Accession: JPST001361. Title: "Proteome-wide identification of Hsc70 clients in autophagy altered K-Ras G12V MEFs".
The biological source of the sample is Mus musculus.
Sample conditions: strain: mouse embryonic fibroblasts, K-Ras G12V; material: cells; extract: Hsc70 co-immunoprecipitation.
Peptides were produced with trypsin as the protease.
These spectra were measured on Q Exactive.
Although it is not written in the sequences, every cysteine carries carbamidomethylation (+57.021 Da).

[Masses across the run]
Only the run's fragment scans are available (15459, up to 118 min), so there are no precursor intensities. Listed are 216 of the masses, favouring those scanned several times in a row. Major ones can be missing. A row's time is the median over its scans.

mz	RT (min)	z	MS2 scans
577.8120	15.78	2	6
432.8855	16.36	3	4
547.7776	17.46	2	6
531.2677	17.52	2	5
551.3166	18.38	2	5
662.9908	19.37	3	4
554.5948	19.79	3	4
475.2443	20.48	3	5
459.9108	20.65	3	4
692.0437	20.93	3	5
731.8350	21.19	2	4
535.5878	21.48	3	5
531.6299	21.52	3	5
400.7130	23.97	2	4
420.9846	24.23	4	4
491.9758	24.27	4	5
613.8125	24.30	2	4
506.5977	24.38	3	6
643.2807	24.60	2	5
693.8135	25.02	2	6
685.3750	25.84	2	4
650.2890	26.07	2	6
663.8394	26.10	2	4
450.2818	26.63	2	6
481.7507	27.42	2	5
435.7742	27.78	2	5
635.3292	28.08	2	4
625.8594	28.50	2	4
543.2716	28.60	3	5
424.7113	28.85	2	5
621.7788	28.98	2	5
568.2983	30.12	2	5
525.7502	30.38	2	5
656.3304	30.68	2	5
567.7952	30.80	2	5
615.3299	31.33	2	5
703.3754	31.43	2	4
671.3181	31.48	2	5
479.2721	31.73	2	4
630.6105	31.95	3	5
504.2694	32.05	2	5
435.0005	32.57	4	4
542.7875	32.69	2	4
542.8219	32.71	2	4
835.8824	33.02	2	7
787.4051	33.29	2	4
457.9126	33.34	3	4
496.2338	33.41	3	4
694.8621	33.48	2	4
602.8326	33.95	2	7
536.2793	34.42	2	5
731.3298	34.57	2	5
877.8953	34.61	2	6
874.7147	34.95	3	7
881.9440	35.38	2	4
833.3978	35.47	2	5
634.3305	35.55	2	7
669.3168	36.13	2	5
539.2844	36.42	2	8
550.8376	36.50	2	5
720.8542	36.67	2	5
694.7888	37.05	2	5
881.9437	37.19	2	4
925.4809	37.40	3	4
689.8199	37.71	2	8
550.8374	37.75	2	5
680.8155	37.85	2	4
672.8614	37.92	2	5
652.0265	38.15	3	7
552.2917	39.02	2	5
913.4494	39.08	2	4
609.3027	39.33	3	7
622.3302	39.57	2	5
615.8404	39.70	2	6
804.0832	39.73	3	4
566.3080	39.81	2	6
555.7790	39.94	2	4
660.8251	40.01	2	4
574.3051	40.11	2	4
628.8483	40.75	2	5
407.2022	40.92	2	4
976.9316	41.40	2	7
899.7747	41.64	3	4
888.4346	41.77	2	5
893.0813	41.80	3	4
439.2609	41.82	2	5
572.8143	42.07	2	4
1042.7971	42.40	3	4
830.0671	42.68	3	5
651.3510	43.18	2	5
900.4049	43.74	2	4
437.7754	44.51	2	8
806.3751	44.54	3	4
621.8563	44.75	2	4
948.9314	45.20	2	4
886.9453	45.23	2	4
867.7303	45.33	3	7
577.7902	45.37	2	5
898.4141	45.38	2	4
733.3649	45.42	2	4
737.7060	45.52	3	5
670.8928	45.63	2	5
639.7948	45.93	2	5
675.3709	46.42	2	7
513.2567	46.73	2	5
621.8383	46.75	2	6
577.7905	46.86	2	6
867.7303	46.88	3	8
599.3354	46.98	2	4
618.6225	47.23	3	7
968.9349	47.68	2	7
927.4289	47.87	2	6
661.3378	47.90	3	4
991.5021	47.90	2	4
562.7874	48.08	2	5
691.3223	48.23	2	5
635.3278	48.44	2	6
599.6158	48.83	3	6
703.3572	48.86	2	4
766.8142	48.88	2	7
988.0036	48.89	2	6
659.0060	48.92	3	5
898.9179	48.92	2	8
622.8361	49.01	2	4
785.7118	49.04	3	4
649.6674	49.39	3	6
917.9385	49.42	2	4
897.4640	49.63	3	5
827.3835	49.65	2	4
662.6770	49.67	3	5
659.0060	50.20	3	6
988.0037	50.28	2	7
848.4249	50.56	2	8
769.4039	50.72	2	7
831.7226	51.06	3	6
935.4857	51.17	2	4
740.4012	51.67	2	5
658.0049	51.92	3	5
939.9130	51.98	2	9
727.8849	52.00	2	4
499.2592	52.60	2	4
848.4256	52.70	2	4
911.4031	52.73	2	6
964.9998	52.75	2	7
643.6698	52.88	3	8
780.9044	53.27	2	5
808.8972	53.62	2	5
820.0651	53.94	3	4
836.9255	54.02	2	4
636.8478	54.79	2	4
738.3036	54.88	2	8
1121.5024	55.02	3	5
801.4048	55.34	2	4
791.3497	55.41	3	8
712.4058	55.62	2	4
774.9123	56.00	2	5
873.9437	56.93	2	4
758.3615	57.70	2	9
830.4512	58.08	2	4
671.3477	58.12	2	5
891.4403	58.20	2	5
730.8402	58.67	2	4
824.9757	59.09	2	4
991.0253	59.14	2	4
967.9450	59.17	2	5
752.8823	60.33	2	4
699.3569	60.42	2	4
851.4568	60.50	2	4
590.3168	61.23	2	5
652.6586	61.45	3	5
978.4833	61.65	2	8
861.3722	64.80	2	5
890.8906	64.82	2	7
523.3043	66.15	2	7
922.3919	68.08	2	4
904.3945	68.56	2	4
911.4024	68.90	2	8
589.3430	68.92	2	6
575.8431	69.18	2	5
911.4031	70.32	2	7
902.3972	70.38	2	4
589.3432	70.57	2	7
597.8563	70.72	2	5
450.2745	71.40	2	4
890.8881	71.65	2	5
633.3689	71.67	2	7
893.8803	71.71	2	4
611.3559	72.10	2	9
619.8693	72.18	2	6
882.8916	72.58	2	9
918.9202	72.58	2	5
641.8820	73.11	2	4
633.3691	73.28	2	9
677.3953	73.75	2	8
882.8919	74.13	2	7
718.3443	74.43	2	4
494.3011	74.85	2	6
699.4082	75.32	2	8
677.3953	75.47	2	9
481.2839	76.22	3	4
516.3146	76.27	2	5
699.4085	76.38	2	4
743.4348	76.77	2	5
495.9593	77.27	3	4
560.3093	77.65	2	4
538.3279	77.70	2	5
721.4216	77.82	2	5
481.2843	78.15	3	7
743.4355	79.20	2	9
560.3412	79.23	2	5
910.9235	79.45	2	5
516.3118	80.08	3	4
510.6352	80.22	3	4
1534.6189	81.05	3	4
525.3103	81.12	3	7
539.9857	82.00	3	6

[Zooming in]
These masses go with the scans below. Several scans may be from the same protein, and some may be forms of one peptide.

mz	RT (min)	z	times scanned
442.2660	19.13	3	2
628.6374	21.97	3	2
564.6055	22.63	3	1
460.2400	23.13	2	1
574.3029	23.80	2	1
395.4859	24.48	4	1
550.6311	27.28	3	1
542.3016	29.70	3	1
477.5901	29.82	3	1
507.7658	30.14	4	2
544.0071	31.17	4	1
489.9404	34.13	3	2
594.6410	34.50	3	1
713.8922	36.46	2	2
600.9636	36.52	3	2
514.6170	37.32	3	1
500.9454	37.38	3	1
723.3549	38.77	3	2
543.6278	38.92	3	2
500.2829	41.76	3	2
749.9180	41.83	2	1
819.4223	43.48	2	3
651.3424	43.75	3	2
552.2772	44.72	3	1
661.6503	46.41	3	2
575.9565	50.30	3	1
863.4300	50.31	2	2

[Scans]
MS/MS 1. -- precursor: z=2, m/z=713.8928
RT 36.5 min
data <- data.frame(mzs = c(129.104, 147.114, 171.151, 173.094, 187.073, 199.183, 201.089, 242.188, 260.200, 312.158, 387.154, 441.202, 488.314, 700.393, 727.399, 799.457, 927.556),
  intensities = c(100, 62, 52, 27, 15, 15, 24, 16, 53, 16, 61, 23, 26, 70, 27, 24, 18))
Candidates:
  AEGEIKVPDVELK (prob. 0.99)
Fragment annotation: 147.114: y1 | 260.200: y2 | 488.314: y4 | 700.393: y6 | 799.457: y7 | 927.556: y8 | 201.089: b2 | 387.154: b4 | 727.399: b7 | 129.104: y1-H2O | 242.188: y2-H2O | 173.094: a2 | 187.073: EG internal | 312.158: VPD internal | 441.202: PDVE internal

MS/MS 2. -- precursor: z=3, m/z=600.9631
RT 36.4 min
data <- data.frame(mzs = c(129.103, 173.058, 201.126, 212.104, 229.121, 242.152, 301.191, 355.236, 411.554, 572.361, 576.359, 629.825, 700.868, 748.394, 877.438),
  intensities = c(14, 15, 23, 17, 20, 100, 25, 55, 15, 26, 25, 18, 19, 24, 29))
Candidates:
  GDLDAAGPNLEGDFKGPK (prob. 0.90)
Fragment annotation: 301.191: y3 | 576.359: y5 | 748.394: y7 | 877.438: y8 | 629.825: y12²⁺ | 700.868: y14²⁺ | 173.058: b2 | 129.103: y1-H2O

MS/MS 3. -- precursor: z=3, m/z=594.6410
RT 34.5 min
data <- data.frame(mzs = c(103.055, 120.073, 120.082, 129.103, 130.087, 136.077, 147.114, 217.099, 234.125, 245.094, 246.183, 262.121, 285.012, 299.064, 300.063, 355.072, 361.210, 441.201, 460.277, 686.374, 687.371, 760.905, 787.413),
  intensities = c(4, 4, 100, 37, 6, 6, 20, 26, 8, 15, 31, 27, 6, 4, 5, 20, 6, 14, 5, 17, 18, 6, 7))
Candidates:
  FNFSGSKVQTPEVDVK (prob. 0.99)
Fragment annotation: 147.114: y1 | 246.183: y2 | 361.210: y3 | 460.277: y4 | 686.374: y6 | 787.413: y7 | 687.371: y13²⁺ | 760.905: y14²⁺ | 262.121: b2 | 129.103: y1-H2O | 130.087: y1-NH3 | 245.094: b2-NH3 | 234.125: a2 | 441.201: PEVD internal | 120.082: Imm-F

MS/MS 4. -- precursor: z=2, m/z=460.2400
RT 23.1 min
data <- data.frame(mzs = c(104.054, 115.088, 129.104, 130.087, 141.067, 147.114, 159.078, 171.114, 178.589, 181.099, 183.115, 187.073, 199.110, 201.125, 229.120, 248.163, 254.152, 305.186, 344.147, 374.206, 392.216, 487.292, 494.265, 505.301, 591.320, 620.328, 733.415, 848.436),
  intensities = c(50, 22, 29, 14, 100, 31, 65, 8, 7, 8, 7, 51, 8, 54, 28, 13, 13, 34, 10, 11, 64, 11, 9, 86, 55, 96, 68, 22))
Candidates:
  ADLDISGTK (prob. 0.99)
Fragment annotation: 147.114: y1 | 248.163: y2 | 305.186: y3 | 392.216: y4 | 505.301: y5 | 620.328: y6 | 733.415: y7 | 848.436: y8 | 187.073: b2 | 129.104: y1-H2O | 130.087: y1-NH3 | 374.206: y4-H2O | 487.292: y5-H2O | 159.078: a2 | 183.115: IS-H2O internal | 201.125: IS internal | 229.120: DL internal | 344.147: DLD internal

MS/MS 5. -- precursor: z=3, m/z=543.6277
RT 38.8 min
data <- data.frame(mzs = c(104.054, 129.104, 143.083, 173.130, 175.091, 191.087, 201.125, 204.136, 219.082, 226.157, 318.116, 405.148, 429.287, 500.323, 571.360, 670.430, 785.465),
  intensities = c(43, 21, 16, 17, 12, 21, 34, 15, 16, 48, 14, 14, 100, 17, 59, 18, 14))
Candidates:
  ISMADVDLNVAAPKGK (prob. 0.90)
Fragment annotation: 204.136: y2 | 429.287: y4 | 500.323: y5 | 571.360: y6 | 670.430: y7 | 201.125: b2 | 129.104: y1-H2O | 173.130: a2 | 143.083: AA internal | 191.087: SM-CO internal | 219.082: SM internal | 226.157: PK internal | 318.116: MAD internal | 405.148: SMAD internal | 104.054: Imm-M

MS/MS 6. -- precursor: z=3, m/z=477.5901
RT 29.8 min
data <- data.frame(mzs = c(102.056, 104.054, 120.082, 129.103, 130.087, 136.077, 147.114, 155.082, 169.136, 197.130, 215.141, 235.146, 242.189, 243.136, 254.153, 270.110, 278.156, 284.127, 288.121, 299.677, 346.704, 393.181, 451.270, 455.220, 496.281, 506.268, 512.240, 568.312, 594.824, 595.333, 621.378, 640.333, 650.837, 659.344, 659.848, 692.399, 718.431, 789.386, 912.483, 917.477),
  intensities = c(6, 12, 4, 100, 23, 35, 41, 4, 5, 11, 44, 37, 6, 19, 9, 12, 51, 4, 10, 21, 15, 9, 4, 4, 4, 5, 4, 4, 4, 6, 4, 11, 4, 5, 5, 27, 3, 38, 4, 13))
Candidates:
  IEGTLKGPEIDMK (prob. 0.99)
Fragment annotation: 147.114: y1 | 278.156: y2 | 393.181: y3 | 506.268: y4 | 789.386: y7 | 917.477: y8 | 594.824: y11²⁺ | 659.344: y12²⁺ | 243.136: b2 | 129.103: y1-H2O | 130.087: y1-NH3 | 650.837: y12-NH3²⁺ | 496.281: b5-H2O | 568.312: b11-H2O²⁺ | 215.141: a2 | 155.082: GP internal | 242.189: LK internal | 270.110: EGT-H2O internal | 284.127: GPE internal | 288.121: EGT internal | 455.220: PEID internal | 102.056: Imm-E | 104.054: Imm-M | 659.848: y12²⁺+i

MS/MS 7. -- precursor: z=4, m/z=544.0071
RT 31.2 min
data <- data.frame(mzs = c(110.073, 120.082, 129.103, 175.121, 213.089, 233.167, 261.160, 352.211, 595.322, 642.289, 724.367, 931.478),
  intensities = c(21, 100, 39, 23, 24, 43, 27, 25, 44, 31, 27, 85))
Candidates:
  GDRSPEPGQTWTHEVFSSR (prob. 0.60)
Fragment annotation: 175.121: y1 | 595.322: y5 | 724.367: y6 | 642.289: b6 | 110.073: Imm-H | 120.082: Imm-F

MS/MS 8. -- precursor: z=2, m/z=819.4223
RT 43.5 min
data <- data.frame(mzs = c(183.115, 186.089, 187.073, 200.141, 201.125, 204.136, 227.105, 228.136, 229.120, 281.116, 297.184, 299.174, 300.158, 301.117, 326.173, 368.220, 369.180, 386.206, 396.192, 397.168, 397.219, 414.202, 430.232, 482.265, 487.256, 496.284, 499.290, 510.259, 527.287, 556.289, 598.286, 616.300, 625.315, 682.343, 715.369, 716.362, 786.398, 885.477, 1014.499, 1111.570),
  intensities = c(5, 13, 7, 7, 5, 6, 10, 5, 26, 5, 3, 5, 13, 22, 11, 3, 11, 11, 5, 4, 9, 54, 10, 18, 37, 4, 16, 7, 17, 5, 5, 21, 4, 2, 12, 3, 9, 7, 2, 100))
Candidates:
  LDANIPEVAVEGPEGK (prob. 0.99)
Fragment annotation: 204.136: y2 | 430.232: y4 | 487.256: y5 | 616.300: y6 | 715.369: y7 | 885.477: y9 | 1111.570: y11 | 556.289: y11²⁺ | 229.120: b2 | 300.158: b3 | 414.202: b4 | 527.287: b5 | 598.286: y6-H2O | 396.192: b4-H2O | 510.259: b5-NH3 | 201.125: a2 | 386.206: a4 | 499.290: a5 | 186.089: AN internal | 187.073: DA internal | 200.141: NI-CO internal | 227.105: PE internal | 228.136: NI internal | 299.174: ANI internal | 301.117: DAN internal | 326.173: PEV internal | 496.284: PEVAV internal

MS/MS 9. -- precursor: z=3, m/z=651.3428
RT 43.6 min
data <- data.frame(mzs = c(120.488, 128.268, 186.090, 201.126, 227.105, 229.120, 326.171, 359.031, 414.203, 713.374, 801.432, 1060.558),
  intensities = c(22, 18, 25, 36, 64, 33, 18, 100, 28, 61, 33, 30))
Relative to scan 8, the neutral mass is about 314.18 Da heavier. The peaks in common include scan 8's b2 and b4. Shifted by that mass, divided by the ion's charge: that scan's y5 to 801.432 (y7 here), y11²⁺ to 713.374 (y13²⁺ here).
Candidates:
  LDANIPEVAVEGPEGKWK (prob. 0.60)
Fragment annotation: 801.432: y7 | 713.374: y13²⁺ | 229.120: b2 | 414.203: b4 | 201.126: a2 | 227.105: PE internal | 326.171: PEV internal

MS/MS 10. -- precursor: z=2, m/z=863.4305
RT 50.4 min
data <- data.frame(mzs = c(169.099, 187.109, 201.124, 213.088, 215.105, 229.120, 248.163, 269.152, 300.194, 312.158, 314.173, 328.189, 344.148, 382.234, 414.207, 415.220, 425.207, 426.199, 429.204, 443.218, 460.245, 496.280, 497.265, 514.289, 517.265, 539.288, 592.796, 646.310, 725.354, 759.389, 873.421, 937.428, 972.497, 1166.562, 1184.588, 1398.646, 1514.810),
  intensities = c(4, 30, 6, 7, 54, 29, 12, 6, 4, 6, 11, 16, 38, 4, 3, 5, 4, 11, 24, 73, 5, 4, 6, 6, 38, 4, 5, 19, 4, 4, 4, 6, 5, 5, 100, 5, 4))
Candidates:
  VDIDVPDVNIEGPDTK (prob. 0.99)
Fragment annotation: 248.163: y2 | 460.245: y4 | 517.265: y5 | 646.310: y6 | 759.389: y7 | 873.421: y8 | 972.497: y9 | 1184.588: y11 | 592.796: y11²⁺ | 215.105: b2 | 328.189: b3 | 443.218: b4 | 1166.562: y11-H2O | 425.207: b4-H2O | 187.109: a2 | 300.194: a3 | 415.220: a4 | 201.124: DI-CO internal | 213.088: PD internal | 229.120: DI internal | 312.158: DVP internal | 344.148: DID internal | 426.199: PDVN internal | 539.288: PDVNI internal

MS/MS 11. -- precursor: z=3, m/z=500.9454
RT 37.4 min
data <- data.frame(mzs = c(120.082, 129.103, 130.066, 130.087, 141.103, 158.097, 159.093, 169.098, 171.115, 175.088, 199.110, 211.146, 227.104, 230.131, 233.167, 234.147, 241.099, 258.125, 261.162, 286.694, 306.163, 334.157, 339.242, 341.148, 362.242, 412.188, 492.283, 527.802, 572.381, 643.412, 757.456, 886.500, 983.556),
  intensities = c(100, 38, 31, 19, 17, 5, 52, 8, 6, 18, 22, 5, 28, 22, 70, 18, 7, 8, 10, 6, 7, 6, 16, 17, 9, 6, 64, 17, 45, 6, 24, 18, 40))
Candidates:
  IFWAPENAPLKSK (prob. 0.99)
Fragment annotation: 234.147: y2 | 362.242: y3 | 572.381: y5 | 286.694: y5²⁺ | 643.412: y6 | 757.456: y7 | 886.500: y8 | 983.556: y9 | 492.283: y9²⁺ | 527.802: y10²⁺ | 261.162: b2 | 129.103: y1-H2O | 130.087: y1-NH3 | 233.167: a2 | 141.103: AP-CO internal | 169.098: AP internal | 199.110: PE-CO internal | 211.146: PL internal | 227.104: PE internal | 230.131: WA-CO internal | 258.125: WA internal | 306.163: FW-CO internal | 334.157: FW internal | 339.242: PLK internal | 341.148: PEN internal | 412.188: APEN internal | 120.082: Imm-F | 159.093: Imm-W

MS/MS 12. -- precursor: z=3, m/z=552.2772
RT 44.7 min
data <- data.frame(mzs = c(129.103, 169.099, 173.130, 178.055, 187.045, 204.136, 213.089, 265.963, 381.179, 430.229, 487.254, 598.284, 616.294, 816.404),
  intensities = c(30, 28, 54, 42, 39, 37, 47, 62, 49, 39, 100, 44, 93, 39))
Candidates:
  VDIEAPDVSIEGPEGK (prob. 0.90)
Fragment annotation: 204.136: y2 | 430.229: y4 | 487.254: y5 | 616.294: y6 | 816.404: y8 | 129.103: y1-H2O | 598.284: y6-H2O | 213.089: PD internal

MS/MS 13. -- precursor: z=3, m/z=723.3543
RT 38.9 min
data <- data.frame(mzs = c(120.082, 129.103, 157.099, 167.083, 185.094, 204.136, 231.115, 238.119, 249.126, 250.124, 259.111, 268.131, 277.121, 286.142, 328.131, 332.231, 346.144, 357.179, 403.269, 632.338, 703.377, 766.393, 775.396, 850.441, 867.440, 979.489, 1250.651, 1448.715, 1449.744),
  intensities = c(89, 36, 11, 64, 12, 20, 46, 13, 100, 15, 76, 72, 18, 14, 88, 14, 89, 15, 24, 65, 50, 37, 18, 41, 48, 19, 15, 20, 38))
Candidates:
  EFSAPSTPTGTLEFAGGDAKGK (prob. 0.99)
Fragment annotation: 204.136: y2 | 332.231: y3 | 403.269: y4 | 632.338: y7 | 703.377: y8 | 850.441: y9 | 979.489: y10 | 1250.651: y13 | 1448.715: y15 | 775.396: y16²⁺ | 867.440: y18²⁺ | 277.121: b2 | 129.103: y1-H2O | 766.393: y16-H2O²⁺ | 259.111: b2-H2O | 346.144: b3-H2O | 249.126: a2 | 157.099: PS-CO internal | 167.083: PS-H2O internal | 185.094: PS internal | 268.131: PST-H2O internal | 286.142: PST internal | 357.179: APST internal | 120.082: Imm-F

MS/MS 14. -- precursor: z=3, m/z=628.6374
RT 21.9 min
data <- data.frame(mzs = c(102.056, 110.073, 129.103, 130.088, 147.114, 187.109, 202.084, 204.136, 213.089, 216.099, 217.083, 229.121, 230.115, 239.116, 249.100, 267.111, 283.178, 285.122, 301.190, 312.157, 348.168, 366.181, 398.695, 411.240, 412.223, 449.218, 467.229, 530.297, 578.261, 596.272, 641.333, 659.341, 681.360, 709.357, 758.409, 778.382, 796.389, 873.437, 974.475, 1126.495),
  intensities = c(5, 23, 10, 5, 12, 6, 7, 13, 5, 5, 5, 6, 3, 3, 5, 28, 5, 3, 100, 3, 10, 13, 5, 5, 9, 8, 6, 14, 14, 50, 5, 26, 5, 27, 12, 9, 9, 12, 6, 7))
Candidates:
  HEVTEISNTDVETQPGK (prob. 0.99)
Fragment annotation: 147.114: y1 | 204.136: y2 | 301.190: y3 | 530.297: y5 | 659.341: y6 | 758.409: y7 | 873.437: y8 | 267.111: b2 | 366.181: b3 | 467.229: b4 | 596.272: b5 | 709.357: b6 | 796.389: b7 | 398.695: b7²⁺ | 129.103: y1-H2O | 130.088: y1-NH3 | 187.109: y2-NH3 | 283.178: y3-H2O | 411.240: y4-H2O | 412.223: y4-NH3 | 641.333: y6-H2O | 249.100: b2-H2O | 348.168: b3-H2O | 449.218: b4-H2O | 578.261: b5-H2O | 778.382: b7-H2O | 239.116: a2 | 681.360: a6 | 202.084: SN internal | 216.099: NT internal | 217.083: TD internal | 229.121: EV internal | 230.115: TQ internal | 102.056: Imm-E | 110.073: Imm-H

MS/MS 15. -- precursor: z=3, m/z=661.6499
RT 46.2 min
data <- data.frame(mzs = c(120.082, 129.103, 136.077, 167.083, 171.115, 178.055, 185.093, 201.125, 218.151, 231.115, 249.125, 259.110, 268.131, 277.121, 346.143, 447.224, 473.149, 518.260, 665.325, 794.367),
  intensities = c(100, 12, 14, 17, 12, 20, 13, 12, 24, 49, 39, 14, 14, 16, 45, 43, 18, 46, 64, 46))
Compared with scan 13, the neutral mass is about 185.11 Da lighter. Shared peaks include that scan's b2. Moved by the same mass: that scan's y4 to 218.151 (y2 here), y7 to 447.224 (y5 here), y8 to 518.260 (y6 here), y9 to 665.325 (y7 here), y10 to 794.367 (y8 here).
Candidates:
  EFSAPSTPTGTLEFAGGDAK (prob. 0.90)
Fragment annotation: 218.151: y2 | 447.224: y5 | 518.260: y6 | 665.325: y7 | 794.367: y8 | 277.121: b2 | 129.103: y1-H2O | 201.125: y2-NH3 | 259.110: b2-H2O | 346.143: b3-H2O | 249.125: a2 | 167.083: PS-H2O internal | 185.093: PS internal | 120.082: Imm-F

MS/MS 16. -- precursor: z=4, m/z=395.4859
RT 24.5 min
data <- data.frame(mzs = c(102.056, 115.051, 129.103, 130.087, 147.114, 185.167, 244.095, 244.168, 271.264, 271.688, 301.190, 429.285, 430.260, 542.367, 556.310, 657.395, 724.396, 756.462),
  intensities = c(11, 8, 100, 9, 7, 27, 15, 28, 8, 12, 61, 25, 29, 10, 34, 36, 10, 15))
Candidates:
  VGGEIKAPAVDIKGPK (prob. 0.90)
Fragment annotation: 147.114: y1 | 244.168: y2 | 301.190: y3 | 429.285: y4 | 542.367: y5 | 271.688: y5²⁺ | 657.395: y6 | 756.462: y7 | 130.087: y1-NH3 | 129.103: a2 | 115.051: GG internal | 244.095: GGE internal | 102.056: Imm-E

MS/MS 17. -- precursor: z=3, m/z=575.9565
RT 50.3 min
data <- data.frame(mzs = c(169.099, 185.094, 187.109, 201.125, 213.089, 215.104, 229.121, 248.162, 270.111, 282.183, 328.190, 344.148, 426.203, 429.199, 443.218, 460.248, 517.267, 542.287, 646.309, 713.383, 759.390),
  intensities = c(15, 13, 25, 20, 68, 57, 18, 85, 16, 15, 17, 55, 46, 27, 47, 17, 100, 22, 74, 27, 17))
Same neutral mass as scan 10, at another charge and at about the same time. Shared peaks include scan 10's b2, b3, b4, y2, y4, y5, y6 and y7.
Candidates:
  VDIDVPDVNIEGPDTK (prob. 0.99)
Fragment annotation: 248.162: y2 | 460.248: y4 | 517.267: y5 | 646.309: y6 | 759.390: y7 | 215.104: b2 | 328.190: b3 | 443.218: b4 | 542.287: b5 | 187.109: a2 | 185.094: PD-CO internal | 201.125: DI-CO internal | 213.089: PD internal | 229.121: DI internal | 270.111: GPD internal | 344.148: DID internal | 426.203: PDVN internal

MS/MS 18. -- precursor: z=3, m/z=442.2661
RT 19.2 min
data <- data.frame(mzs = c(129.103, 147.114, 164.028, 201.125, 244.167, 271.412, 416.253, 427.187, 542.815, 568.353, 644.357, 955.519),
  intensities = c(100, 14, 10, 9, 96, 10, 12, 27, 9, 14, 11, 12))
Candidates:
  LKKPDVDITAPK (prob. 0.90)
Fragment annotation: 147.114: y1 | 244.167: y2 | 416.253: y4 | 955.519: y9 | 129.103: y1-H2O | 427.187: PDVD internal

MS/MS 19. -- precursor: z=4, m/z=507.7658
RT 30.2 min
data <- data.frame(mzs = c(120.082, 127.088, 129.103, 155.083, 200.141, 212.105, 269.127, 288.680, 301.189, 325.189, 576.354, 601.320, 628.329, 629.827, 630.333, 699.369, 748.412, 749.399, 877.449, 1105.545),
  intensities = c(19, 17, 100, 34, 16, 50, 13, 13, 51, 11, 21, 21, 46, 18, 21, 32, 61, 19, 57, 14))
Compared with scan 2, the neutral mass is about 227.17 Da heavier. Recurring here: that scan's y3, y5, y7, y8 and y12²⁺.
Candidates:
  VKGDLDAAGPNLEGDFKGPK (prob. 0.90)
Fragment annotation: 301.189: y3 | 576.354: y5 | 288.680: y5²⁺ | 748.412: y7 | 877.449: y8 | 601.320: y11²⁺ | 629.827: y12²⁺ | 628.329: b6 | 699.369: b7 | 129.103: y1-H2O | 127.088: GP-CO internal | 155.083: GP internal | 212.105: PN internal | 269.127: GPN internal | 325.189: PNL internal | 120.082: Imm-F | 630.333: y12²⁺+i

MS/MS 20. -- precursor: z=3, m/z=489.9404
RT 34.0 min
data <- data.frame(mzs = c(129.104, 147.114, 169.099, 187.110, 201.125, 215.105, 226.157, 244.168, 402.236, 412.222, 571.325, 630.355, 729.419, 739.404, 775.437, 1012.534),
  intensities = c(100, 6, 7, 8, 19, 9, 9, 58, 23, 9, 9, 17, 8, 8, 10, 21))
Candidates:
  VDLKGPEVDISAPK (prob. 0.99)
Fragment annotation: 147.114: y1 | 244.168: y2 | 402.236: y4 | 630.355: y6 | 729.419: y7 | 1012.534: y10 | 215.105: b2 | 739.404: b7 | 129.104: y1-H2O | 226.157: y2-H2O | 187.110: a2 | 169.099: AP internal | 201.125: IS internal | 412.222: KGPE internal

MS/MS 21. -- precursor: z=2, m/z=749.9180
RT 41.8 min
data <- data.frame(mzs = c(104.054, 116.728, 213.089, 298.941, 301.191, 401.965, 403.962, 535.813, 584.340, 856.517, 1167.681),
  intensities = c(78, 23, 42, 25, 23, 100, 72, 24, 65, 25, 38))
Candidates:
  ISMPDVSLNLKGPK (prob. 0.90)
Fragment annotation: 301.191: y3 | 856.517: y8 | 535.813: y10²⁺ | 1167.681: y11 | 584.340: y11²⁺ | 213.089: PD internal | 104.054: Imm-M

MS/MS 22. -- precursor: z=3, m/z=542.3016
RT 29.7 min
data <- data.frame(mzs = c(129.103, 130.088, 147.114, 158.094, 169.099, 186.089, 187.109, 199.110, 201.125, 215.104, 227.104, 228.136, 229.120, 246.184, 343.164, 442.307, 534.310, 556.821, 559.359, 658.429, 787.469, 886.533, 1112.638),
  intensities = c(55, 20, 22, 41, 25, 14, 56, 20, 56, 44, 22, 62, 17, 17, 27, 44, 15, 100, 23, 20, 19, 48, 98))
Candidates:
  VDINAPEVEVQGKVK (prob. 0.99)
Fragment annotation: 147.114: y1 | 246.184: y2 | 559.359: y5 | 658.429: y6 | 787.469: y7 | 886.533: y8 | 1112.638: y10 | 556.821: y10²⁺ | 215.104: b2 | 129.103: y1-H2O | 130.088: y1-NH3 | 187.109: a2 | 158.094: NA-CO internal | 169.099: AP internal | 186.089: NA internal | 199.110: PE-CO internal | 201.125: DI-CO internal | 227.104: PE internal | 228.136: IN internal | 229.120: DI internal | 343.164: DIN internal

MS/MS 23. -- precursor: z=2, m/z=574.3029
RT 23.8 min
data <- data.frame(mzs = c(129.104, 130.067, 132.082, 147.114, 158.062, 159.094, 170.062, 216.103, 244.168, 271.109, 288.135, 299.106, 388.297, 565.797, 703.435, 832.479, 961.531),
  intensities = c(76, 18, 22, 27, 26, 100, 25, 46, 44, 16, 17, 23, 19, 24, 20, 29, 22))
Candidates:
  WEESEVKLK (prob. 0.99)
Fragment annotation: 147.114: y1 | 388.297: y3 | 703.435: y6 | 832.479: y7 | 961.531: y8 | 129.104: y1-H2O | 288.135: a2 | 565.797: precursor-NH3²⁺ | 159.094: Imm-W

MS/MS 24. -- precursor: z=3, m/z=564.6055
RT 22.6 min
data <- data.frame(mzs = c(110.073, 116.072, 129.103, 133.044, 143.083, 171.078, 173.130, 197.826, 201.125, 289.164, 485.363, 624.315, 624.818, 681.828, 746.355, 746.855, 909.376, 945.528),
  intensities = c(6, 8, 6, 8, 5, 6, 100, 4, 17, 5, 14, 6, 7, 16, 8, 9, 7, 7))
Candidates:
  SLEDACAEAQRVNTK (prob. 0.90)
Fragment annotation: 945.528: y8 | 624.315: y11²⁺ | 681.828: y12²⁺ | 746.355: y13²⁺ | 201.125: b2 | 129.103: y1-H2O | 116.072: y2-NH3²⁺ | 173.130: a2 | 133.044: Imm-C(cam) | 624.818: y11²⁺+i | 746.855: y13²⁺+i

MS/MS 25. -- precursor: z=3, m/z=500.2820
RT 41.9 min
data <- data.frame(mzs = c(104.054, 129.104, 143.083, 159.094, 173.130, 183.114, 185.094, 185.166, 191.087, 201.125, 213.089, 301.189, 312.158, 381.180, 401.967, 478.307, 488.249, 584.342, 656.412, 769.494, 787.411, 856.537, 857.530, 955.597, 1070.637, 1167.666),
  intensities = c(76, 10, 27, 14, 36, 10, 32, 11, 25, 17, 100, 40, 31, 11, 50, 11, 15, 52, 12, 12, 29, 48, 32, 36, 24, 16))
The same neutral mass as scan 21, at another charge and at about the same time. Shared peaks include that scan's y3, y8, y11 and y11²⁺.
Candidates:
  ISMPDVSLNLKGPK (prob. 0.99)
Fragment annotation: 301.189: y3 | 656.412: y6 | 769.494: y7 | 856.537: y8 | 955.597: y9 | 478.307: y9²⁺ | 1070.637: y10 | 1167.666: y11 | 584.342: y11²⁺ | 201.125: b2 | 129.104: y1-H2O | 183.114: b2-H2O | 173.130: a2 | 185.094: PD-CO internal | 213.089: PD internal | 312.158: PDV internal | 104.054: Imm-M

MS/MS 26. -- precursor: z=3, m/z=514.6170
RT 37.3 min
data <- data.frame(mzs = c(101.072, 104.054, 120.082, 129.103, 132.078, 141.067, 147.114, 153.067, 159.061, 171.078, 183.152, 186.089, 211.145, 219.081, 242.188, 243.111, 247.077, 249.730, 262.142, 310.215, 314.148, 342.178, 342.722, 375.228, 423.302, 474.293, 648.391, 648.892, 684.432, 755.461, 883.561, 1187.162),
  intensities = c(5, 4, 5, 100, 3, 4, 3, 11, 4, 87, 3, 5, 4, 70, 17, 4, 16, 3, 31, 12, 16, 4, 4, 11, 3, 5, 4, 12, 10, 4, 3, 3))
Candidates:
  DMANQVKAPLVLKD (prob. 0.99)
Fragment annotation: 262.142: y2 | 375.228: y3 | 474.293: y4 | 684.432: y6 | 342.722: y6²⁺ | 755.461: y7 | 883.561: y8 | 648.391: y12²⁺ | 247.077: b2 | 219.081: a2 | 310.215: PLV internal | 314.148: ANQ internal | 342.178: NQV internal | 423.302: PLVL internal | 101.072: Imm-Q | 104.054: Imm-M

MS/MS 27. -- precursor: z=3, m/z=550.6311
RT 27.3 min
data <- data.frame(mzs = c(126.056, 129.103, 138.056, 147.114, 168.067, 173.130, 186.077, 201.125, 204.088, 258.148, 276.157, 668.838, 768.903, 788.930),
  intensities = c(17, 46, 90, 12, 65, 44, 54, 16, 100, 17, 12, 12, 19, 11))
Candidates:
  LSLSTKLKQMEDEK (prob. 0.90)
Fragment annotation: 147.114: y1 | 276.157: y2 | 668.838: y11²⁺ | 768.903: y13²⁺ | 201.125: b2 | 129.103: y1-H2O | 258.148: y2-H2O | 173.130: a2

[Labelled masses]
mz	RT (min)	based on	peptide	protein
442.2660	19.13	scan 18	LKKPDVDITAPK	Ahnak
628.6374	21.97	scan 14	HEVTEISNTDVETQPGK	Ahnak
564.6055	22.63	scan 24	SLEDACAEAQRVNTK	Smc2
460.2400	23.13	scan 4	ADLDISGTK	Ahnak
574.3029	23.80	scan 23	WEESEVKLK	Ahnak
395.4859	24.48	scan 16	VGGEIKAPAVDIKGPK	Ahnak
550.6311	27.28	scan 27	LSLSTKLKQMEDEK	Myh9
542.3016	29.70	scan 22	VDINAPEVEVQGKVK	Ahnak
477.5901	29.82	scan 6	IEGTLKGPEIDMK	Ahnak
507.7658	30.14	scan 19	VKGDLDAAGPNLEGDFKGPK	Ahnak
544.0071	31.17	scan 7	GDRSPEPGQTWTHEVFSSR (uncertain)	Ahnak, if the peptide is right
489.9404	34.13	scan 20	VDLKGPEVDISAPK	Ahnak
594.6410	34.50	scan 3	FNFSGSKVQTPEVDVK	Ahnak
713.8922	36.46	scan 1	AEGEIKVPDVELK	Ahnak
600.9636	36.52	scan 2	GDLDAAGPNLEGDFKGPK	Ahnak
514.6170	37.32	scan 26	DMANQVKAPLVLKD	Park7
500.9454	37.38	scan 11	IFWAPENAPLKSK	Cfl1
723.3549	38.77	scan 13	EFSAPSTPTGTLEFAGGDAKGK	Ahnak
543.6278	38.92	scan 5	ISMADVDLNVAAPKGK	Ahnak
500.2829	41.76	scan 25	ISMPDVSLNLKGPK	Ahnak
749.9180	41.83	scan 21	ISMPDVSLNLKGPK	Ahnak
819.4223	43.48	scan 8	LDANIPEVAVEGPEGK	Ahnak
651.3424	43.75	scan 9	LDANIPEVAVEGPEGKWK (uncertain)	Ahnak, if the peptide is right
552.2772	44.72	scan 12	VDIEAPDVSIEGPEGK	Ahnak
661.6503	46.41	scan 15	EFSAPSTPTGTLEFAGGDAK	Ahnak
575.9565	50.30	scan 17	VDIDVPDVNIEGPDTK	Ahnak
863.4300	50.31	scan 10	VDIDVPDVNIEGPDTK	Ahnak

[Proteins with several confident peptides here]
- Scans 1, 2, 3, 4, 5, 6, 8, 10, 12, 13, 14, 15, 16, 17, 18, 19, 20, 21, 22, 23 and 25: 19 peptides of AHNAK nucleoprotein (Ahnak, E9Q616). These scans cover residues 188-204, 575-590, 775-783, 842-854, 1413-1428, 1539-1554, 1572-1585, 1597-1612, 2337-2352, 3055-3068, 3085-3127, 3157-3176, 4652-4664, 5473-5481 and 5561-5582 of its 5656 residues. Scans 7 and 9 may belong here too.